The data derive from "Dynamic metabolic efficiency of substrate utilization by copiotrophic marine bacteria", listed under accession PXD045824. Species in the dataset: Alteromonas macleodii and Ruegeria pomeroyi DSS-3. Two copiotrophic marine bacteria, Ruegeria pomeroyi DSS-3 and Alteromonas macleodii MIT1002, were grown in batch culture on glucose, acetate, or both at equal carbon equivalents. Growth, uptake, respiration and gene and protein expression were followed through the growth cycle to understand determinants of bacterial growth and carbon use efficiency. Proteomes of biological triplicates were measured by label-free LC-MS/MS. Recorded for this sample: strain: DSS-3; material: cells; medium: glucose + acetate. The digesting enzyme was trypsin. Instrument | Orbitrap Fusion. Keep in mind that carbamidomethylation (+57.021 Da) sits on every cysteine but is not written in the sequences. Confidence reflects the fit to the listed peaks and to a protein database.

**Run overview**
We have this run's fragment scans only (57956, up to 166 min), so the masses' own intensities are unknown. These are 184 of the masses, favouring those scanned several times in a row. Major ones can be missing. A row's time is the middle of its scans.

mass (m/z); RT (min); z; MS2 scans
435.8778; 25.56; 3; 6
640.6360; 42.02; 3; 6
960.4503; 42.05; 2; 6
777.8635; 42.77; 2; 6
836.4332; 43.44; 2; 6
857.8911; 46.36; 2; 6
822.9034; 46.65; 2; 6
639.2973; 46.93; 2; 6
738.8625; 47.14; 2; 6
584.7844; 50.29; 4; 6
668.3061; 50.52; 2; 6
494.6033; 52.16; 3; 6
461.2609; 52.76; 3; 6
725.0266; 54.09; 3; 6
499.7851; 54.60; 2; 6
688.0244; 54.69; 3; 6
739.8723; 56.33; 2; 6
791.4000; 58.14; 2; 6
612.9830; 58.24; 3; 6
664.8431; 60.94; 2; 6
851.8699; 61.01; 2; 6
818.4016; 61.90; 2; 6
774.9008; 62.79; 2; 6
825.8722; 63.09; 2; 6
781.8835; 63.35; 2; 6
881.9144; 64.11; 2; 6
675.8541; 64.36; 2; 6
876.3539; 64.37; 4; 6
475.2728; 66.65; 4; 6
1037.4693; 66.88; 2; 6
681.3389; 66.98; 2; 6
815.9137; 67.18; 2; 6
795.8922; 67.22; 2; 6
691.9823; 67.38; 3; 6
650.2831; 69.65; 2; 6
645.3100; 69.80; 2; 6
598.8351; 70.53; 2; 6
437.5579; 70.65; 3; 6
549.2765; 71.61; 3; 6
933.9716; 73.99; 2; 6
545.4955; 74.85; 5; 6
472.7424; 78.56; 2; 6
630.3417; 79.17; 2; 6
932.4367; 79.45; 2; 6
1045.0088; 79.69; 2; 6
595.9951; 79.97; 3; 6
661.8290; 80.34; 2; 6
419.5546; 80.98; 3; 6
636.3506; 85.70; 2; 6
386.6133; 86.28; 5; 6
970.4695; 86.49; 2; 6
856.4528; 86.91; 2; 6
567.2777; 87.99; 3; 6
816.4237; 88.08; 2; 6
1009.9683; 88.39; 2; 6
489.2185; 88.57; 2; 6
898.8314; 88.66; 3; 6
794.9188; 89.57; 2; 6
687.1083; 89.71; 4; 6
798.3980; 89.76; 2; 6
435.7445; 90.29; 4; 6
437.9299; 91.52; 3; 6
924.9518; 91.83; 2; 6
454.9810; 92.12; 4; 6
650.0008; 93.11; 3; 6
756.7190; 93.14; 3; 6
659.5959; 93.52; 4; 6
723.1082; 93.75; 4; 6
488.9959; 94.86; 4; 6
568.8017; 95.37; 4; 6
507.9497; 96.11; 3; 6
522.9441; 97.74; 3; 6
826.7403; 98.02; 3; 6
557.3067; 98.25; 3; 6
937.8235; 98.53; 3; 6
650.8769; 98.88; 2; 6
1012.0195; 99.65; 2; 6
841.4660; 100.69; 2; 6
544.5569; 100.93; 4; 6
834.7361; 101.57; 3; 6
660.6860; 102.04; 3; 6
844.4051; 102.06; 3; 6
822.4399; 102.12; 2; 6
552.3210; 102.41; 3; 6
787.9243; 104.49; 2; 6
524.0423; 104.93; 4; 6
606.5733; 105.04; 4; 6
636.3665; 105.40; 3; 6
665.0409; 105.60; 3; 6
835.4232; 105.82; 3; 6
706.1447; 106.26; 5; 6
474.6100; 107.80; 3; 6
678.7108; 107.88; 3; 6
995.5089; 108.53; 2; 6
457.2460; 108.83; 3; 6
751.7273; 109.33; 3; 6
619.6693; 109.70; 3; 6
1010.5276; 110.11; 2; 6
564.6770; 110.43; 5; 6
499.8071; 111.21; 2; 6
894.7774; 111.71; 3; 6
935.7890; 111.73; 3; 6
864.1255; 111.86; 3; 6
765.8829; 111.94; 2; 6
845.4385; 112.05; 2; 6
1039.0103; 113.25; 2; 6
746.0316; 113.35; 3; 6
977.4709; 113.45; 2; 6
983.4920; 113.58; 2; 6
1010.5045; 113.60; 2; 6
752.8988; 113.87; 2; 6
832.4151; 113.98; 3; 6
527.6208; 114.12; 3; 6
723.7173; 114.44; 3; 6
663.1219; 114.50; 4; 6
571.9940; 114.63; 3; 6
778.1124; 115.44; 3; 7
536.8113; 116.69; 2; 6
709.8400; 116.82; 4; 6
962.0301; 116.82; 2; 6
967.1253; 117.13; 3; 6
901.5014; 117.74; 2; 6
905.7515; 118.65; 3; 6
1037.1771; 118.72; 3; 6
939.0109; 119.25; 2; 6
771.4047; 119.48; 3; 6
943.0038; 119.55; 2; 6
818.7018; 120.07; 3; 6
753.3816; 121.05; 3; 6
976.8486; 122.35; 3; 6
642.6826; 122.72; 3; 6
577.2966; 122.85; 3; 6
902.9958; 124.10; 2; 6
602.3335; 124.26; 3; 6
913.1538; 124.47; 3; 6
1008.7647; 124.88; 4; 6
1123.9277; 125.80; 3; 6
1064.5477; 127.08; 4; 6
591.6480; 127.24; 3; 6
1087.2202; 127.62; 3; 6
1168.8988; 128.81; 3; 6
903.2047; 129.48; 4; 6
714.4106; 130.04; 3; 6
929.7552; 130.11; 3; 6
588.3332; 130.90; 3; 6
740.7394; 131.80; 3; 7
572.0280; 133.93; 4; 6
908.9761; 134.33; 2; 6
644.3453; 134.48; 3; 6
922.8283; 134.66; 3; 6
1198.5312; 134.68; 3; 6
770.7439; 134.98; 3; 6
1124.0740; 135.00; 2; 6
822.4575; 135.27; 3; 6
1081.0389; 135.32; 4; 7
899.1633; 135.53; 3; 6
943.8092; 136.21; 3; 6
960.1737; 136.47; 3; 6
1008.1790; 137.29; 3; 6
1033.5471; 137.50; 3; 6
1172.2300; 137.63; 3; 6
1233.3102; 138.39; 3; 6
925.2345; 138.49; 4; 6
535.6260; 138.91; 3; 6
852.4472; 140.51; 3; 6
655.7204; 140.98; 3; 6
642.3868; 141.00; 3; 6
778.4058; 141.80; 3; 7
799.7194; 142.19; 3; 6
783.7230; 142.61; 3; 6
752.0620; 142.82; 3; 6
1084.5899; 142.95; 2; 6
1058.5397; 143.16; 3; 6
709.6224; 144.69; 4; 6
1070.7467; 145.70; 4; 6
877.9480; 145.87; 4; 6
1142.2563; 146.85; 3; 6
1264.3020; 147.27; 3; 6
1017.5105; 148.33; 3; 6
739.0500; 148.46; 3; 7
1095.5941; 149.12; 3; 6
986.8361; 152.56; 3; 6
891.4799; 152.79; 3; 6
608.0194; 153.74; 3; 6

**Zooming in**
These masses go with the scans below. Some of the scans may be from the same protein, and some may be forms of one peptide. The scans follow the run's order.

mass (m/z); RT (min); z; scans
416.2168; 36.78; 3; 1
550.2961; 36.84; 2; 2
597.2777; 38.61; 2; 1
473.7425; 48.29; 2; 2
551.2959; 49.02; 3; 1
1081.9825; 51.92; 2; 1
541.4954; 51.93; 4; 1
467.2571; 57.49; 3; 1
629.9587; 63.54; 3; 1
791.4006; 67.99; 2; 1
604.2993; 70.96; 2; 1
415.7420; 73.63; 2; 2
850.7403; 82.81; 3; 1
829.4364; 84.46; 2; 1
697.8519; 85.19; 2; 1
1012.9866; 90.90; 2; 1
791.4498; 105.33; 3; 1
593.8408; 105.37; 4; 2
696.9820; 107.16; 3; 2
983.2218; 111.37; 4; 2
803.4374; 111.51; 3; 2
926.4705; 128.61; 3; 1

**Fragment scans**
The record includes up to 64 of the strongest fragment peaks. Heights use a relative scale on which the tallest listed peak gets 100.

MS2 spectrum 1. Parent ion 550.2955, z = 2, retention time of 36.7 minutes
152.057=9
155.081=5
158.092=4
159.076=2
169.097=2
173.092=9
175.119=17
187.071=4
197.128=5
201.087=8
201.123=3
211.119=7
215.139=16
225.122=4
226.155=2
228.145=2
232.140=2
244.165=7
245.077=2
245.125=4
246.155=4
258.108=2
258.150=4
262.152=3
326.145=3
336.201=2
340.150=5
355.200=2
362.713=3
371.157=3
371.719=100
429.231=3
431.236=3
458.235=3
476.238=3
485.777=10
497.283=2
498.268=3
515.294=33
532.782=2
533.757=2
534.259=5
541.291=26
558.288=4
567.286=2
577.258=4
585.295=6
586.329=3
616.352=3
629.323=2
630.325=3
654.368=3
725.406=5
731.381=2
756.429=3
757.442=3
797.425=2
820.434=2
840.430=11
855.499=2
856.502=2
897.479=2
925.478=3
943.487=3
First choice: ELDARPGVSR (near certain)
Identified fragments: 175.119 y1 | 262.152 y2 | 515.294 y5 | 258.150 y5^2+ | 336.201 y6^2+ | 371.719 y7^2+ | 429.231 y8^2+ | 485.777 y9^2+ | 585.295 b5 | 925.478 b9 | 158.092 y1-NH3 | 245.125 y2-NH3 | 497.283 y5-H2O | 498.268 y5-NH3 | 654.368 y6-NH3 | 725.406 y7-NH3 | 362.713 y7-H2O^2+ | 840.430 y8-NH3 | 225.122 b2-H2O | 340.150 b3-H2O | 567.286 b5-H2O | 820.434 b8-H2O | 215.139 a2 | 897.479 a9 | 541.291 precursor-H2O^2+ | 155.081 internal PG | 159.076 internal DA-CO | 187.071 internal DA | 228.145 internal AR

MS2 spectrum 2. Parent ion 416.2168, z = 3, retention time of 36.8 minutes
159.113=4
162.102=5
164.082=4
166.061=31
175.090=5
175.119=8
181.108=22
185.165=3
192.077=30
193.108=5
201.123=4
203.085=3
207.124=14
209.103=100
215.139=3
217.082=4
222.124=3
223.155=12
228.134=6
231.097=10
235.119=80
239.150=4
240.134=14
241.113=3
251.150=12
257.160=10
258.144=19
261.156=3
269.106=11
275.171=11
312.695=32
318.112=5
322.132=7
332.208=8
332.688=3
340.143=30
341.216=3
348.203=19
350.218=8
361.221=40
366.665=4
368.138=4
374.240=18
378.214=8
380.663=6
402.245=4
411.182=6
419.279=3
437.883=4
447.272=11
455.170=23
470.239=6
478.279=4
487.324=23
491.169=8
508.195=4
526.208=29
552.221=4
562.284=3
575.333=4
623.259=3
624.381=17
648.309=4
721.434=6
First choice: AHMADPHIVQK (near certain)
Identified fragments: 275.171 y2 | 374.240 y3 | 487.324 y4 | 624.381 y5 | 312.695 y5^2+ | 721.434 y6 | 361.221 y6^2+ | 209.103 b2 | 340.143 b3 | 411.182 b4 | 526.208 b5 | 623.259 b6 | 380.663 b7^2+ | 257.160 y2-H2O | 258.144 y2-NH3 | 322.132 b3-H2O | 508.195 b5-H2O | 181.108 a2 | 175.090 internal MA-CO | 203.085 internal MA | 207.124 internal PH-CO | 223.155 internal HI-CO | 228.134 internal VQ | 235.119 internal PH | 241.113 internal HM-CO | 251.150 internal HI | 269.106 internal HM | 318.112 internal MAD | 341.216 internal IVQ | 348.203 internal PHI | 350.218 internal HIV | 447.272 internal PHIV | 455.170 internal HMAD | 478.279 internal HIVQ | 575.333 internal PHIVQ

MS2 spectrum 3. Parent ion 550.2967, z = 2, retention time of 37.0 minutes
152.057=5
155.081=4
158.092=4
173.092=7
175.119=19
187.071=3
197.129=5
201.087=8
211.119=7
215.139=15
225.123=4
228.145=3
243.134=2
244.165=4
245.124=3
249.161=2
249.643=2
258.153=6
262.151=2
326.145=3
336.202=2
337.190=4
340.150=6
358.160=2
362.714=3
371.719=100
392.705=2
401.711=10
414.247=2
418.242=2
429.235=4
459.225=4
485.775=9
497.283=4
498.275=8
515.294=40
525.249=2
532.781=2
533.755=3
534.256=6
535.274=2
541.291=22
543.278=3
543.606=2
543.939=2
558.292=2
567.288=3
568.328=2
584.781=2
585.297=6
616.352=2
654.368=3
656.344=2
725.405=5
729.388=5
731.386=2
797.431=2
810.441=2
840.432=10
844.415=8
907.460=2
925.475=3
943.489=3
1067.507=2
The same precursor as scan 1 and at about the same time. Recurring here: scan 1's y1, y2, y5, y5^2+, y6^2+, y7^2+, y8^2+ and y9^2+.
First choice: ELDARPGVSR (near certain)
Identified fragments: 175.119 y1 | 262.151 y2 | 418.242 y4 | 515.294 y5 | 258.153 y5^2+ | 336.202 y6^2+ | 371.719 y7^2+ | 429.235 y8^2+ | 485.775 y9^2+ | 243.134 b2 | 358.160 b3 | 585.297 b5 | 925.475 b9 | 158.092 y1-NH3 | 245.124 y2-NH3 | 497.283 y5-H2O | 654.368 y6-NH3 | 725.405 y7-NH3 | 362.714 y7-H2O^2+ | 840.432 y8-NH3 | 225.123 b2-H2O | 340.150 b3-H2O | 567.288 b5-H2O | 907.460 b9-H2O | 215.139 a2 | 541.291 precursor-H2O^2+ | 155.081 internal PG | 187.071 internal DA | 228.145 internal AR
Likely interfering peptide: RGSITVDDEGTPSRR (3+), giving 414.247 b4 | 616.352 y5 | 729.388 b7 | 844.415 b8

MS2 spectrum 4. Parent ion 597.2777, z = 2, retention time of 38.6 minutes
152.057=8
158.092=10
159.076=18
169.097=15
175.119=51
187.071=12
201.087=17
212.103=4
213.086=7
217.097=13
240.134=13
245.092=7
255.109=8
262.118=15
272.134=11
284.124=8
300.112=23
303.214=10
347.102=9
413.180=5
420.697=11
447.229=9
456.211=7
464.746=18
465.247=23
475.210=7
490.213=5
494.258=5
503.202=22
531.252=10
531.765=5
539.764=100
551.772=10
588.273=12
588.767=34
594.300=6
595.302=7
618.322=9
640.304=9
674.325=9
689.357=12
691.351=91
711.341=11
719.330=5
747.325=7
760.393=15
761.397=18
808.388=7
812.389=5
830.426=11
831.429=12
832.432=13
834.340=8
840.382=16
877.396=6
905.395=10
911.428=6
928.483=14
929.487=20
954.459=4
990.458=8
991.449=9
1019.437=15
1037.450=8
First choice: DACRPFSANR (near certain)
Identified fragments: 175.119 y1 | 447.229 y4 | 594.300 y5 | 691.351 y6 | 539.764 y9^2+ | 187.071 b2 | 347.102 b3 | 503.202 b4 | 747.325 b6 | 905.395 b8 | 1019.437 b9 | 158.092 y1-NH3 | 272.134 y2-NH3 | 674.325 y6-NH3 | 830.426 y7-NH3 | 990.458 y8-NH3 | 531.252 y9-NH3^2+ | 159.076 a2 | 475.210 a4 | 719.330 a6 | 877.396 a8 | 588.273 precursor-H2O^2+ | 588.767 precursor-NH3^2+ | 831.429 y7-NH3 13C

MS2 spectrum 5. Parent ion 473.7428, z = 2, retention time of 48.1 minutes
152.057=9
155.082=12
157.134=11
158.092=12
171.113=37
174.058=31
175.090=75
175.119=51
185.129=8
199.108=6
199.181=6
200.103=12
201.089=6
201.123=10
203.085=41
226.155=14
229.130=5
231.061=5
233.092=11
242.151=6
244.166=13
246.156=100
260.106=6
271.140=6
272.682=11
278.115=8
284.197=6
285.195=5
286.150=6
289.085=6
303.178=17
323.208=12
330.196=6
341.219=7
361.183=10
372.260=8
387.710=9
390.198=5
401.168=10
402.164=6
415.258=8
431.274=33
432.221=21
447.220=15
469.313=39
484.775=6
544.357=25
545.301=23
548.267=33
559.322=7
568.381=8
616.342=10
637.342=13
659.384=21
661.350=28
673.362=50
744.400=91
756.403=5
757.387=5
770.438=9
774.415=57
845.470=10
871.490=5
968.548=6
First choice: AMAGALADAR (near certain)
Identified fragments: 175.119 y1 | 246.156 y2 | 361.183 y3 | 432.221 y4 | 545.301 y5 | 616.342 y6 | 673.362 y7 | 744.400 y8 | 203.085 b2 | 158.092 y1-NH3 | 229.130 y2-NH3 | 175.090 a2 | 157.134 internal AL-CO | 185.129 internal AL | 200.103 internal AGA | 242.151 internal GAL | 260.106 internal MAG

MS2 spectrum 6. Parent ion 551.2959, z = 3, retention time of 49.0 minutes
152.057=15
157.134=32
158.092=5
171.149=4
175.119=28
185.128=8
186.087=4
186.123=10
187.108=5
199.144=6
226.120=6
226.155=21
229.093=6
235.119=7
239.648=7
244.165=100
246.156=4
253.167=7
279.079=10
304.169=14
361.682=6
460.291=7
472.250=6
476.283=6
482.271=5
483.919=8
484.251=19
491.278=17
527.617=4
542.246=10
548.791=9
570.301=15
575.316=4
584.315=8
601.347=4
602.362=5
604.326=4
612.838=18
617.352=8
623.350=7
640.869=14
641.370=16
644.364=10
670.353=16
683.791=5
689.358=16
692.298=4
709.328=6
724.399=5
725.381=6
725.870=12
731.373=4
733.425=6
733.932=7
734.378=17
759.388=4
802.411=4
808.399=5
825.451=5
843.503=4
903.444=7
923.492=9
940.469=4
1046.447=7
First choice: ALQDKDTTFTVTRR (very likely)
Identified fragments: 175.119 y1 | 491.278 y8^2+ | 548.791 y9^2+ | 612.838 y10^2+ | 670.353 y11^2+ | 734.378 y12^2+ | 527.617 y13^3+ | 185.128 b2 | 158.092 y1-NH3 | 482.271 y8-H2O^2+ | 604.326 y10-NH3^2+ | 725.381 y12-H2O^2+ | 725.870 y12-NH3^2+ | 157.134 a2

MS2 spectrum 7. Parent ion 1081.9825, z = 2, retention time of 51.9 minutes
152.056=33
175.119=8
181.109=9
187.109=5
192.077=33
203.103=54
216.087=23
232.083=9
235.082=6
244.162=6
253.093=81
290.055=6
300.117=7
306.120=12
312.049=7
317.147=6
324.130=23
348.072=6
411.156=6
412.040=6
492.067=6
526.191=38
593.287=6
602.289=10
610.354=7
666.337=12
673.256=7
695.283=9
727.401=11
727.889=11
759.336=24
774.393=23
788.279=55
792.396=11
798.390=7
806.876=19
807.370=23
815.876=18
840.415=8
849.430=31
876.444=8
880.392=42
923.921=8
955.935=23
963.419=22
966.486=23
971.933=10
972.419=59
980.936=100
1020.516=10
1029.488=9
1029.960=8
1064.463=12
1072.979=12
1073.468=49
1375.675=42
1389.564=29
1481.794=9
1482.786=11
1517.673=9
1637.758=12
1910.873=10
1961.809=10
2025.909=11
First choice: HDASDFDTRTQDKLESNPS (near certain)
Identified fragments: 203.103 y2 | 317.147 y3 | 774.393 y7 | 1375.675 y12 | 1637.758 y14 | 1910.873 y17 | 955.935 y17^2+ | 2025.909 y18 | 253.093 b2 | 324.130 b3 | 411.156 b4 | 526.191 b5 | 673.256 b6 | 788.279 b7 | 1389.564 b12 | 695.283 b12^2+ | 1517.673 b13 | 759.336 b13^2+ | 815.876 b14^2+ | 880.392 b15^2+ | 923.921 b16^2+ | 980.936 b17^2+ | 300.117 y3-NH3 | 235.082 b2-H2O | 306.120 b3-H2O | 806.876 b14-H2O^2+ | 807.370 b14-NH3^2+ | 971.933 b17-H2O^2+ | 972.419 b17-NH3^2+ | 1072.979 precursor-H2O^2+ | 1073.468 precursor-NH3^2+

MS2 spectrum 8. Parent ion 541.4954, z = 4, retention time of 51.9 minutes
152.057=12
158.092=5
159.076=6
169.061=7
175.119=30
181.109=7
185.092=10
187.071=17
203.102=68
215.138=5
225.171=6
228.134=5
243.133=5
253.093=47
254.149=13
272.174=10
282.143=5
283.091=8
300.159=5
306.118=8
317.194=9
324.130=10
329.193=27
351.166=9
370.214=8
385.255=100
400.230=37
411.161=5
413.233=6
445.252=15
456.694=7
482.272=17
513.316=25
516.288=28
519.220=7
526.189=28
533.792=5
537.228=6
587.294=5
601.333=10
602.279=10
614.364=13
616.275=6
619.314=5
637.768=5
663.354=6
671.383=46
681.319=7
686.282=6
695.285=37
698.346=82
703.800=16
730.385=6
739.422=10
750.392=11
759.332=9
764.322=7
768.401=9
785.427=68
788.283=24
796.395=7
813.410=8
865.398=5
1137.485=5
Same neutral mass as scan 7, at another charge and at about the same time. Shared peaks include scan 7's b2, b3, b4, b5, b7, b12^2+, b13^2+ and y2.
First choice: HDASDFDTRTQDKLESNPS (near certain)
Identified fragments: 203.102 y2 | 253.093 b2 | 324.130 b3 | 411.161 b4 | 526.189 b5 | 788.283 b7 | 637.768 b11^2+ | 695.285 b12^2+ | 759.332 b13^2+ | 616.275 b16^3+ | 185.092 y2-H2O | 306.118 b3-H2O | 686.282 b12-H2O^2+

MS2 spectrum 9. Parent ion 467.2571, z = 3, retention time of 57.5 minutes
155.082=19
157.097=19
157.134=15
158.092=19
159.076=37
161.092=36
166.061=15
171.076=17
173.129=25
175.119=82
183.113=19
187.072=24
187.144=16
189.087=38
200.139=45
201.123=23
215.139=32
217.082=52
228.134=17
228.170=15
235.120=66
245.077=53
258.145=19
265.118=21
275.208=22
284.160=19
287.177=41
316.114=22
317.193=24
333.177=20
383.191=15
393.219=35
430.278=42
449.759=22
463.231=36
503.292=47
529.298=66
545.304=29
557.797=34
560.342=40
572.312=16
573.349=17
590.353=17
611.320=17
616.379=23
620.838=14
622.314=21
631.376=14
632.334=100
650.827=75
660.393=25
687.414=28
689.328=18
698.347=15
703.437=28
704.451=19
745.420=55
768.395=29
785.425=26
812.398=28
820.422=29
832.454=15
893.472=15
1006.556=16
First choice: SAPHLDFAGEVKK via the M+1 peak (likely)
Identified fragments: 275.208 y2 | 560.342 y5 | 631.376 y6 | 893.472 y8 | 1006.556 y9 | 572.312 y10^2+ | 620.838 y11^2+ | 159.076 b2 | 228.134 a3

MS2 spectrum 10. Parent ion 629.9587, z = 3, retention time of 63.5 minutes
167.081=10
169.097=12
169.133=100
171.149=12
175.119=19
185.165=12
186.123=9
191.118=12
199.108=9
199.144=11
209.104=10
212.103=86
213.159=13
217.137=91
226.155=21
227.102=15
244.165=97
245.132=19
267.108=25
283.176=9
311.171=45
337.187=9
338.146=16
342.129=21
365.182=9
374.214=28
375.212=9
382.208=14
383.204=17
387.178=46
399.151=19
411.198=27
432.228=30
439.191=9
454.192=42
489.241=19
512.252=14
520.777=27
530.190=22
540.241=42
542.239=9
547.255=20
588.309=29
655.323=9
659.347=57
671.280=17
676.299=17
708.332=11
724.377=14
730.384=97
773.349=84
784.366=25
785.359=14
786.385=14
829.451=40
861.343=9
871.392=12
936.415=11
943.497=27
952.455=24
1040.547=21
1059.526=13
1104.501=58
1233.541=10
First choice: IMTTAHEPAYPEDGMPK (near certain)
Identified fragments: 244.165 y2 | 432.228 y4 | 547.255 y5 | 676.299 y6 | 773.349 y7 | 387.178 y7^2+ | 936.415 y8 | 1104.501 y10 | 1233.541 y11 | 245.132 b2 | 655.323 b6 | 784.366 b7 | 952.455 b9 | 226.155 y2-H2O | 217.137 a2 | 338.146 internal AHE | 342.129 internal PED | 399.151 internal PEDG | 411.198 internal TTAH | 439.191 internal TAHE | 530.190 internal PEDGM
Likely interfering peptide: FAPNVAAVDAQR (2+), giving 175.119 y1 | 374.214 y3 | 489.241 y4 | 588.309 y5 | 659.347 y6 | 730.384 y7 | 829.451 y8 | 943.497 y9 | 1040.547 y10

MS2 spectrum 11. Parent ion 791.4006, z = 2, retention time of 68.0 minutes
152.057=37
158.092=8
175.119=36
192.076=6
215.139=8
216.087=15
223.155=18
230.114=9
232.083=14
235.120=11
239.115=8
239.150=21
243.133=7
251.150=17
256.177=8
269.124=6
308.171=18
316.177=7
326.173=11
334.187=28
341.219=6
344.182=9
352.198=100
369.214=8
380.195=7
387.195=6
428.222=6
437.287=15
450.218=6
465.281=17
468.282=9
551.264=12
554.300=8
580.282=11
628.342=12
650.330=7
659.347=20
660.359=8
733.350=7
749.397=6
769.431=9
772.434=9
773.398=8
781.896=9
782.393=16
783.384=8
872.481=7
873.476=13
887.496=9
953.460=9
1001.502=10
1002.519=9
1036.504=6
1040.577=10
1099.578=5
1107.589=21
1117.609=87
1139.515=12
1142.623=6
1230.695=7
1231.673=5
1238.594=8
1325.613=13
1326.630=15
First choice: ELTMPHTIPSAQTR (very likely); or VRSVGELMENQYR via the M+1 peak (long shot)
Different peptides fit this precursor.
Identified fragments, taking the likeliest candidate: 175.119 y1 | 659.347 y6 | 772.434 y7 | 873.476 y8 | 1107.589 y10 | 554.300 y10^2+ | 243.133 b2 | 344.182 b3 | 158.092 y1-NH3 | 387.195 y3-NH3 | 326.173 b3-H2O | 1002.519 b9-H2O | 215.139 a2 | 782.393 precursor-H2O^2+ | 369.214 internal IPSA
Likely interfering peptide: ITHIPTGIVVTSSEK (2+), giving 352.198 b3 | 450.218 y4 | 465.281 b4 | 551.264 y5 | 1117.609 y11 | 1230.695 y12

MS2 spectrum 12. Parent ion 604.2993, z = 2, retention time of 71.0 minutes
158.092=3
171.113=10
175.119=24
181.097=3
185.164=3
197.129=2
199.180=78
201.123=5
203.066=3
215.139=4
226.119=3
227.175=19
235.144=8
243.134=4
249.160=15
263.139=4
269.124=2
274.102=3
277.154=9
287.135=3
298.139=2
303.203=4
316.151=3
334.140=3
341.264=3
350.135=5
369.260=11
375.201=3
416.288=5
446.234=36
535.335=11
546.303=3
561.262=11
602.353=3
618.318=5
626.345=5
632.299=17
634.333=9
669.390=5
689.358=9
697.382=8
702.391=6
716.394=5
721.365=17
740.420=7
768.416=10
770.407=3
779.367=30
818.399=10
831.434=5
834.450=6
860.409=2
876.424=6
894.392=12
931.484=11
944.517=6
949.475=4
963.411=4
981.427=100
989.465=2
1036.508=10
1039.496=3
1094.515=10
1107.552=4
First choice: IISDFADAAER (near certain)
Identified fragments: 175.119 y1 | 375.201 y3 | 446.234 y4 | 561.262 y5 | 632.299 y6 | 779.367 y7 | 894.392 y8 | 981.427 y9 | 1094.515 y10 | 227.175 b2 | 158.092 y1-NH3 | 287.135 y2-NH3 | 963.411 y9-H2O | 199.180 a2 | 201.123 internal IS | 203.066 internal SD | 298.139 internal ISD-H2O | 316.151 internal ISD | 334.140 internal DFA | 350.135 internal SDF
Likely interfering peptide: RVLPCAAYCNGELGVK (3+), giving 303.203 y3 | 369.260 b3 | 416.288 y4 | 602.353 y6 | 626.345 b5 | 697.382 b6 | 716.394 y7 | 768.416 b7 | 876.424 y8 | 931.484 b8

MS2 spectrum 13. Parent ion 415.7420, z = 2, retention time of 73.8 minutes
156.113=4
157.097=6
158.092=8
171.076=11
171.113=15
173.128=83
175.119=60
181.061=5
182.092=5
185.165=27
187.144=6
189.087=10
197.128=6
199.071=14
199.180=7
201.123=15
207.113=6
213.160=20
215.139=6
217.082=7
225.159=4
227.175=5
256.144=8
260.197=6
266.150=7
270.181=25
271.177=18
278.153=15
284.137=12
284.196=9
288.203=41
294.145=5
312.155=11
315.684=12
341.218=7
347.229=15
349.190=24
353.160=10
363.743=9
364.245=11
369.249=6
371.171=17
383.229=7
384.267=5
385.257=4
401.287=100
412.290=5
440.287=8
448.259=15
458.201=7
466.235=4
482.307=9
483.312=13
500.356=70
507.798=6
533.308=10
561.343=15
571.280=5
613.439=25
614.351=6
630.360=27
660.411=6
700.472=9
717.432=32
First choice: TVPWSIK (very likely)
Identified fragments: 260.197 y2 | 347.229 y3 | 533.308 y4 | 630.360 y5 | 315.684 y5^2+ | 201.123 b2 | 173.128 a2 | 270.181 a3 | 353.160 internal PWS-H2O | 371.171 internal PWS
Likely interfering peptide: IGVLVAMK (2+), giving 171.113 b2 | 278.153 y2 | 349.190 y3 | 448.259 y4 | 561.343 y5 | 660.411 y6 | 717.432 y7

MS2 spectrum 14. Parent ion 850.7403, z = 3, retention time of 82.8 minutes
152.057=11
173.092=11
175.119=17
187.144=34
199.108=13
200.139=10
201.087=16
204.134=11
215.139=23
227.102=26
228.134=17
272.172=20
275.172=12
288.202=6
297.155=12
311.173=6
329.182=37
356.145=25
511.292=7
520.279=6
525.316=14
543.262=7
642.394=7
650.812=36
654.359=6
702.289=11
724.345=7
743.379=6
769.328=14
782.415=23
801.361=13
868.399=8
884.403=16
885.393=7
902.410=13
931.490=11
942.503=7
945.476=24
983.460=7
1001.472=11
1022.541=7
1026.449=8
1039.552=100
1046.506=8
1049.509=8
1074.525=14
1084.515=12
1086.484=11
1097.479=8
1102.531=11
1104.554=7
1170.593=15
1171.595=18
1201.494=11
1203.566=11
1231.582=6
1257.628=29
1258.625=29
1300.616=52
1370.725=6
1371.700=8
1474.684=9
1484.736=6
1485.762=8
First choice: no peptide assigned
A peptide near this m/z would explain some peaks: AEEEKDVTVTFPEEYGAEHLAGK (3+), giving 201.087 b2 | 204.134 y2 | 275.172 y3 | 525.316 y5 | 654.359 y6 | 702.289 b6 | 782.415 y8 | 801.361 b7 | 902.410 b8 | 945.476 y9 | 1001.472 b9 | 1074.525 y10 | 1102.531 b10 | 1203.566 y11 | 1300.616 y12

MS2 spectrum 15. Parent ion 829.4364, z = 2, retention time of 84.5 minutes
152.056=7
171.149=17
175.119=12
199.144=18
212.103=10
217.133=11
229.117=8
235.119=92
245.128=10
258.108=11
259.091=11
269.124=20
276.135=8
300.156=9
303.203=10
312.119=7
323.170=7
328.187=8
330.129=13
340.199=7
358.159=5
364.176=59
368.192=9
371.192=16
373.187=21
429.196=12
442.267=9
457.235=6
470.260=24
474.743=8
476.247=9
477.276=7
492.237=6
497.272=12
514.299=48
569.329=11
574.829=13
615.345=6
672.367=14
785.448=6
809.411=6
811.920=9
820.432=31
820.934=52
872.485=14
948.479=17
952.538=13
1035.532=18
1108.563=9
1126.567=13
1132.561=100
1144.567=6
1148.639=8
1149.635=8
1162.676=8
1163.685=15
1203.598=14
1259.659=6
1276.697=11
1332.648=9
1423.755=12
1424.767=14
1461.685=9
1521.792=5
First choice: HPFQLYSLGTPNGVK (near certain)
Identified fragments: 303.203 y3 | 514.299 y5 | 615.345 y6 | 672.367 y7 | 785.448 y8 | 872.485 y9 | 1148.639 y11 | 1276.697 y12 | 1423.755 y13 | 235.119 b2 | 1144.567 b10 | 497.272 y5-NH3 | 1259.659 y12-NH3 | 364.176 b3-H2O | 492.237 b4-H2O | 1126.567 b10-H2O | 820.432 precursor-H2O^2+ | 820.934 precursor-NH3^2+ | 212.103 internal PN | 217.133 internal PF-CO | 245.128 internal PF | 269.124 internal PNG | 276.135 internal FQ | 368.192 internal PNGV | 373.187 internal PFQ | 1149.635 y11 13C | 1424.767 y13 13C
Likely interfering peptide: VVEEAPSPFLDEATR (2+), giving 175.119 y1 | 199.144 b2 | 328.187 b3 | 476.247 y4 | 948.479 y8 | 1132.561 y10 | 1203.598 y11 | 1332.648 y12 | 1461.685 y13

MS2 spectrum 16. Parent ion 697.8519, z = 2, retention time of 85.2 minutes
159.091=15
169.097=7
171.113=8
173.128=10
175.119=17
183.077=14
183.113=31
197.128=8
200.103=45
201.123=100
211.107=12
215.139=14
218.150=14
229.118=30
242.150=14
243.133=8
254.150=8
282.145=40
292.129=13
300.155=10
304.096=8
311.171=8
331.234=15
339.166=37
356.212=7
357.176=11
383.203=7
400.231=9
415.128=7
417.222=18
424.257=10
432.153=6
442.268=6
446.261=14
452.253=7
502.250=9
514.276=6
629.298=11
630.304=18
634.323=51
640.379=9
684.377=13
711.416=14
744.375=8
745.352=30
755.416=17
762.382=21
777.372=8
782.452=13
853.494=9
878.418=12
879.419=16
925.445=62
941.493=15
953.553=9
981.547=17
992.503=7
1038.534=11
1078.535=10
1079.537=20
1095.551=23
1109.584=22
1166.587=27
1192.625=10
First choice: EVAGLYQGMDLAK (near certain)
Identified fragments: 218.150 y2 | 331.234 y3 | 446.261 y4 | 634.323 y6 | 762.382 y7 | 925.445 y8 | 1038.534 y9 | 1095.551 y10 | 1166.587 y11 | 229.118 b2 | 300.155 b3 | 357.176 b4 | 744.375 y7-H2O | 745.352 y7-NH3 | 211.107 b2-H2O | 282.145 b3-H2O | 339.166 b4-H2O | 452.253 b5-H2O | 201.123 a2 | 171.113 internal VA | 242.150 internal AGL | 292.129 internal YQ | 304.096 internal GMD | 432.153 internal QGMD

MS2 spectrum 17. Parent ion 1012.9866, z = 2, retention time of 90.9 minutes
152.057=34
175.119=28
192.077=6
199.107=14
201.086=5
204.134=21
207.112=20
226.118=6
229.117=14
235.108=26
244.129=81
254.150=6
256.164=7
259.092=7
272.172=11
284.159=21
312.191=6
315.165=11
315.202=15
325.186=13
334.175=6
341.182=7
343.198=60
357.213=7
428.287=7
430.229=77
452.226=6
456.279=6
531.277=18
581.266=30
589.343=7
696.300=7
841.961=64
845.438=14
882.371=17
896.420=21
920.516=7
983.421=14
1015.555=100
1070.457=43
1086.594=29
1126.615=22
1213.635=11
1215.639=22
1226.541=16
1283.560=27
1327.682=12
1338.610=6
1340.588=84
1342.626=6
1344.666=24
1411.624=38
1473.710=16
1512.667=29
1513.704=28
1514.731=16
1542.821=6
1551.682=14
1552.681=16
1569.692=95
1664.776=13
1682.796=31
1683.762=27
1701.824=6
First choice: SGVVLGTAGGGVSTWDENYR (near certain)
Identified fragments: 175.119 y1 | 452.226 y3 | 581.266 y4 | 696.300 y5 | 882.371 y6 | 983.421 y7 | 1070.457 y8 | 1226.541 y10 | 1283.560 y11 | 1340.588 y12 | 1411.624 y13 | 1512.667 y14 | 1569.692 y15 | 1682.796 y16 | 244.129 b3 | 343.198 b4 | 456.279 b5 | 1551.682 y15-H2O | 1552.681 y15-NH3 | 1664.776 y16-H2O | 226.118 b3-H2O | 325.186 b4-H2O | 315.202 a4 | 428.287 a5 | 256.164 internal GVV

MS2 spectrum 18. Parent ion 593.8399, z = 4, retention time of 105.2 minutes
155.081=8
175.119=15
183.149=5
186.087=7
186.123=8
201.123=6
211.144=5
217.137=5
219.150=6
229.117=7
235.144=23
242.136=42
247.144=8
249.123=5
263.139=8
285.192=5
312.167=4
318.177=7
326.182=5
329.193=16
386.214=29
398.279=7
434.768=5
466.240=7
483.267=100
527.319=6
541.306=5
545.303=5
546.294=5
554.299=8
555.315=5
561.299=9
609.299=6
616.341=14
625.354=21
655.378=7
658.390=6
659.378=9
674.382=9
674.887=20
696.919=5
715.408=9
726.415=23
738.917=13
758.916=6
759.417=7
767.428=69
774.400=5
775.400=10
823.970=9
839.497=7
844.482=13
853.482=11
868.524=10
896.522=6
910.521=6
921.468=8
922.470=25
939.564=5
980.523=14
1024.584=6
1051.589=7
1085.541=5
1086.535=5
First choice: VGKLEQALGQVLRPESLAPGPGR (near certain)
Identified fragments: 175.119 y1 | 329.193 y3 | 386.214 y4 | 483.267 y5 | 242.136 y5^2+ | 554.299 y6 | 980.523 y10 | 625.354 y12^2+ | 674.887 y13^2+ | 738.917 y14^2+ | 767.428 y15^2+ | 823.970 y16^2+ | 285.192 b3 | 398.279 b4 | 527.319 b5 | 655.378 b6 | 726.415 b7 | 839.497 b8 | 896.522 b9 | 1024.584 b10 | 696.919 b13^2+ | 853.482 b16^2+ | 312.167 y3-NH3 | 466.240 y5-NH3 | 758.916 y15-NH3^2+ | 844.482 b16-H2O^2+ | 868.524 a9 | 155.081 internal PG | 186.087 internal GQ | 186.123 internal GK | 201.123 internal SL | 759.417 y15-NH3^2+ 13C

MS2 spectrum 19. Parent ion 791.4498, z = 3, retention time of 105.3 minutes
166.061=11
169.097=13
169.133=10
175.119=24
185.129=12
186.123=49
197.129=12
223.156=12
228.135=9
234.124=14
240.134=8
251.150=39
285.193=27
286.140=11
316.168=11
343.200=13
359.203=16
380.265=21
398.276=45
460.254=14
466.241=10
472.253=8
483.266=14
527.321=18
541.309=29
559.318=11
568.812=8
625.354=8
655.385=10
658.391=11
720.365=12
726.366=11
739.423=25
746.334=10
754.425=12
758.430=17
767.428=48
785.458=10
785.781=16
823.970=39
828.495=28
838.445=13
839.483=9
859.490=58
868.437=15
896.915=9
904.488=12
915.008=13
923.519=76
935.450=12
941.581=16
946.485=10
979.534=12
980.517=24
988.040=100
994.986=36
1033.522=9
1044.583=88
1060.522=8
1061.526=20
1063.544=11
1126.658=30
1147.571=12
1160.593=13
The same neutral mass as scan 18, at another charge and at about the same time. Recurring here: that scan's b4, b5, y1, y5, y10, y12^2+, y15^2+ and y16^2+.
First choice: VGKLEQALGQVLRPESLAPGPGR (near certain)
Identified fragments: 175.119 y1 | 483.266 y5 | 754.425 y8 | 980.517 y10 | 568.812 y11^2+ | 625.354 y12^2+ | 767.428 y15^2+ | 823.970 y16^2+ | 859.490 y17^2+ | 923.519 y18^2+ | 988.040 y19^2+ | 1044.583 y20^2+ | 739.423 y21^3+ | 285.193 b3 | 398.276 b4 | 527.321 b5 | 466.241 y5-NH3 | 758.430 y15-H2O^2+ | 915.008 y18-NH3^2+ | 979.534 y19-NH3^2+ | 380.265 b4-H2O | 785.781 precursor-NH3^3+ | 169.097 internal AP | 185.129 internal AL | 186.123 internal GK | 228.135 internal QV

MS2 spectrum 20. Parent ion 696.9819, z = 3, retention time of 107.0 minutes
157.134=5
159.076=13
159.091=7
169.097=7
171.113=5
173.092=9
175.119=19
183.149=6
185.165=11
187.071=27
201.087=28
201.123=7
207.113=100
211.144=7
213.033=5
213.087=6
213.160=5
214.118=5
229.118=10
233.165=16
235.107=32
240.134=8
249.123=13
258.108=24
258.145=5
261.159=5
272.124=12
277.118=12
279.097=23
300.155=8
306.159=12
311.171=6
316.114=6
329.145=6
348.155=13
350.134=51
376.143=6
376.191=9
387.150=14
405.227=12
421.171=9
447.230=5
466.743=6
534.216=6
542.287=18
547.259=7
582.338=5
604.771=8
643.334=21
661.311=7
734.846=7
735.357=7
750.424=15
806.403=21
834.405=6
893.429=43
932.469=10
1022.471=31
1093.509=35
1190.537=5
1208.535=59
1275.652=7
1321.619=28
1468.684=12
First choice: AYDAAEFLDAESYTHVMR (near certain)
Identified fragments: 175.119 y1 | 306.159 y2 | 405.227 y3 | 542.287 y4 | 643.334 y5 | 806.403 y6 | 893.429 y7 | 1022.471 y8 | 1093.509 y9 | 547.259 y9^2+ | 1208.535 y10 | 604.771 y10^2+ | 1321.619 y11 | 661.311 y11^2+ | 1468.684 y12 | 734.846 y12^2+ | 235.107 b2 | 350.134 b3 | 421.171 b4 | 207.113 a2 | 159.076 internal DA-CO | 173.092 internal AE-CO | 187.071 internal DA | 201.087 internal AE | 201.123 internal LD-CO | 229.118 internal LD | 233.165 internal FL-CO | 249.123 internal EF-CO | 258.108 internal DAA | 261.159 internal FL | 272.124 internal AAE | 277.118 internal EF | 279.097 internal YD | 300.155 internal LDA | 316.114 internal DAE | 348.155 internal AEF | 387.150 internal DAAE

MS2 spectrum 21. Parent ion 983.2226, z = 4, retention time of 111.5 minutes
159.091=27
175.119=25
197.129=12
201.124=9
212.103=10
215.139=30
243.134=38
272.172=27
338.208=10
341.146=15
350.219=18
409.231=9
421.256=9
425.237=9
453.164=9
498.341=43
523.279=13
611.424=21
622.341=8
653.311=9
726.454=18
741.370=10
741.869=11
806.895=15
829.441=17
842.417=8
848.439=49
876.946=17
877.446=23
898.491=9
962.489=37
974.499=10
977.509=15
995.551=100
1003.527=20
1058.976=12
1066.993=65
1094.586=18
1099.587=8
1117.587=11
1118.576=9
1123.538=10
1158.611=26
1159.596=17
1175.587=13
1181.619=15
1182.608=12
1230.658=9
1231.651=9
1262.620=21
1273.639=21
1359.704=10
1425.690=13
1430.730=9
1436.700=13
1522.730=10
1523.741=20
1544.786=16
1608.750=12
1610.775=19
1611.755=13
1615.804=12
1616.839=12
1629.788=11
First choice: ITLTDREPPASWNMAIPNEYGFYSNVNPEVNHPR via the M+1 peak (near certain)
Identified fragments: 175.119 y1 | 272.172 y2 | 409.231 y3 | 523.279 y4 | 622.341 y5 | 848.439 y7 | 962.489 y8 | 1175.587 y10 | 1262.620 y11 | 1425.690 y12 | 1629.788 y14 | 1066.993 y18^2+ | 1123.538 y19^2+ | 215.139 b2 | 829.441 b7 | 1094.586 b10 | 1181.619 b11 | 741.370 b13^2+ | 806.895 b14^2+ | 842.417 b15^2+ | 1611.755 y14-H2O | 197.129 b2-H2O | 212.103 internal PN | 341.146 internal PNE | 159.091 imm(W) | 741.869 b13^2+ 13C

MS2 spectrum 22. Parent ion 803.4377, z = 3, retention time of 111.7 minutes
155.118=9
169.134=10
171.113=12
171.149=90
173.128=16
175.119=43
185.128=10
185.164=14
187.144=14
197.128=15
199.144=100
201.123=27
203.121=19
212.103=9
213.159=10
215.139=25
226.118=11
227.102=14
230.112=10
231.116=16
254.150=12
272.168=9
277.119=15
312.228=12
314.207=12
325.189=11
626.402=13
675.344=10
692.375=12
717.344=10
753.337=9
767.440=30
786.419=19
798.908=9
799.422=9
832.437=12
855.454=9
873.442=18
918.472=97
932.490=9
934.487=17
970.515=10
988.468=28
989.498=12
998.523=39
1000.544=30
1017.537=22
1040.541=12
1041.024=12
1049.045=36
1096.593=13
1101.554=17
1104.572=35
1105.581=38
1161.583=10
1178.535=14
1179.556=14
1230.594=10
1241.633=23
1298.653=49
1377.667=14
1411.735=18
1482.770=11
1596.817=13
First choice: VVITGAGTINALGHSVPETLTAMR (near certain)
Identified fragments: 175.119 y1 | 692.375 y6 | 918.472 y8 | 1017.537 y9 | 1104.572 y10 | 1241.633 y11 | 1298.653 y12 | 1411.735 y13 | 1482.770 y14 | 1596.817 y15 | 798.908 y15^2+ | 855.454 y16^2+ | 934.487 y18^2+ | 998.523 y20^2+ | 1049.045 y21^2+ | 1105.581 y22^2+ | 199.144 b2 | 312.228 b3 | 231.116 y4-NH3^2+ | 675.344 y6-NH3 | 171.149 a2 | 169.134 internal VP-CO | 171.113 internal LG | 185.128 internal AL | 185.164 internal VI-CO | 187.144 internal IT-CO | 197.128 internal VP | 212.103 internal TGA-H2O | 213.159 internal VI | 215.139 internal IT | 227.102 internal PE | 230.112 internal TGA | 314.207 internal VIT

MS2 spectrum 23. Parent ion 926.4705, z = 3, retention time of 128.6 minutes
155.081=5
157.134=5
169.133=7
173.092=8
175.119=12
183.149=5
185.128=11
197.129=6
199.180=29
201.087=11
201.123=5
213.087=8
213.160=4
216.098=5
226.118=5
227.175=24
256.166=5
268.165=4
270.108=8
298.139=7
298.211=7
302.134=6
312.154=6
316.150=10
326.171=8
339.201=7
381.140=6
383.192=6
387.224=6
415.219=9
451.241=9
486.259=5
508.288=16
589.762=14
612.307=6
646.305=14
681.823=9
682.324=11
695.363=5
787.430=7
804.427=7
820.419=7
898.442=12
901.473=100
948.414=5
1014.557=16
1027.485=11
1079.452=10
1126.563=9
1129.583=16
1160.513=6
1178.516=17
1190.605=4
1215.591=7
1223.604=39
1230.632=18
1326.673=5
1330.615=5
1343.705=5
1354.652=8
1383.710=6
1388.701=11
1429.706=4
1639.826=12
First choice: none found
A peptide near this m/z would explain some peaks: LLAEEGPDILCLQEIKSPVDKMPVEGFADLGYR (4+), giving 175.119 y1 | 227.175 b2 | 298.211 b3 | 508.288 y4 | 898.442 y8 | 1027.485 y9 | 1223.604 y11 | 1354.652 y12

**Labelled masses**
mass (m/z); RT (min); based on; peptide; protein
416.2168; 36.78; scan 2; AHMADPHIVQK; N-methylproline demethylase, putative (Q5LWW9)
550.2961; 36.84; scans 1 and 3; ELDARPGVSR; Glutathione S-transferase family protein (Q5LUU9)
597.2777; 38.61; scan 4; DACRPFSANR; Nodulation protein E (Q5LS38)
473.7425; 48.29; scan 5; AMAGALADAR; Nodulation protein E (Q5LS38)
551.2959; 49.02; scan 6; ALQDKDTTFTVTRR; N-methylproline demethylase, putative (Q5LWW9)
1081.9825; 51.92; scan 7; HDASDFDTRTQDKLESNPS; Glutathione S-transferase family protein (Q5LUU9)
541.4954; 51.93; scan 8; HDASDFDTRTQDKLESNPS; Glutathione S-transferase family protein (Q5LUU9)
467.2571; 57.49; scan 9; SAPHLDFAGEVKK via the M+1 peak (uncertain); N-methylproline demethylase, putative (Q5LWW9), if the peptide is right
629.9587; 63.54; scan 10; IMTTAHEPAYPEDGMPK; N-methylproline demethylase, putative (Q5LWW9)
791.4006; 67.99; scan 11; ELTMPHTIPSAQTR; N-methylproline demethylase, putative (Q5LWW9)
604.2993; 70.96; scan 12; IISDFADAAER; N-methylproline demethylase, putative (Q5LWW9)
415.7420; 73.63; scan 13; TVPWSIK; msrP
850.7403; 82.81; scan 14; unlabelled; -
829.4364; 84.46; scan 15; HPFQLYSLGTPNGVK; Glutathione S-transferase family protein (Q5LUU9)
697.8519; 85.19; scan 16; EVAGLYQGMDLAK; msrP
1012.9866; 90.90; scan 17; SGVVLGTAGGGVSTWDENYR; Nodulation protein E (Q5LS38)
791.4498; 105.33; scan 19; VGKLEQALGQVLRPESLAPGPGR; Hydrolase, alpha/beta fold family (Q5LTX1)
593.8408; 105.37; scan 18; VGKLEQALGQVLRPESLAPGPGR; Hydrolase, alpha/beta fold family (Q5LTX1)
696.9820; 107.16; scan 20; AYDAAEFLDAESYTHVMR; Glutathione S-transferase family protein (Q5LUU9)
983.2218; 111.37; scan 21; ITLTDREPPASWNMAIPNEYGFYSNVNPEVNHPR via the M+1 peak; msrP
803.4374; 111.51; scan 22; VVITGAGTINALGHSVPETLTAMR; Nodulation protein E (Q5LS38)
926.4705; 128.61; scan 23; unlabelled; -

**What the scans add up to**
- Scans 1, 3, 7, 8, 15 and 20: 4 peptides of Glutathione S-transferase family protein (SPO0953, Q5LUU9). These scans cover residues 44-58, 225-242, 246-255 and 274-292 of its 292 residues.
- Scans 2, 6, 10, 11 and 12: 5 peptides of N-methylproline demethylase, putative (SPO0166, Q5LWW9). These scans cover residues 21-37, 146-156, 324-334, 373-386 and 562-575 of its 681 residues. Scan 9 may belong here too.
- Scans 4, 5, 17 and 22: 4 peptides of Nodulation protein E (SPO1932, Q5LS38). These scans cover residues 4-27, 99-118, 210-219 and 273-282 of its 402 residues.
- Scans 13, 16 and 21: 3 peptides of Protein-methionine-sulfoxide reductase catalytic subunit MsrP (msrP, Q5LNE0). These scans cover residues 80-86, 223-256 and 285-297 of its 299 residues.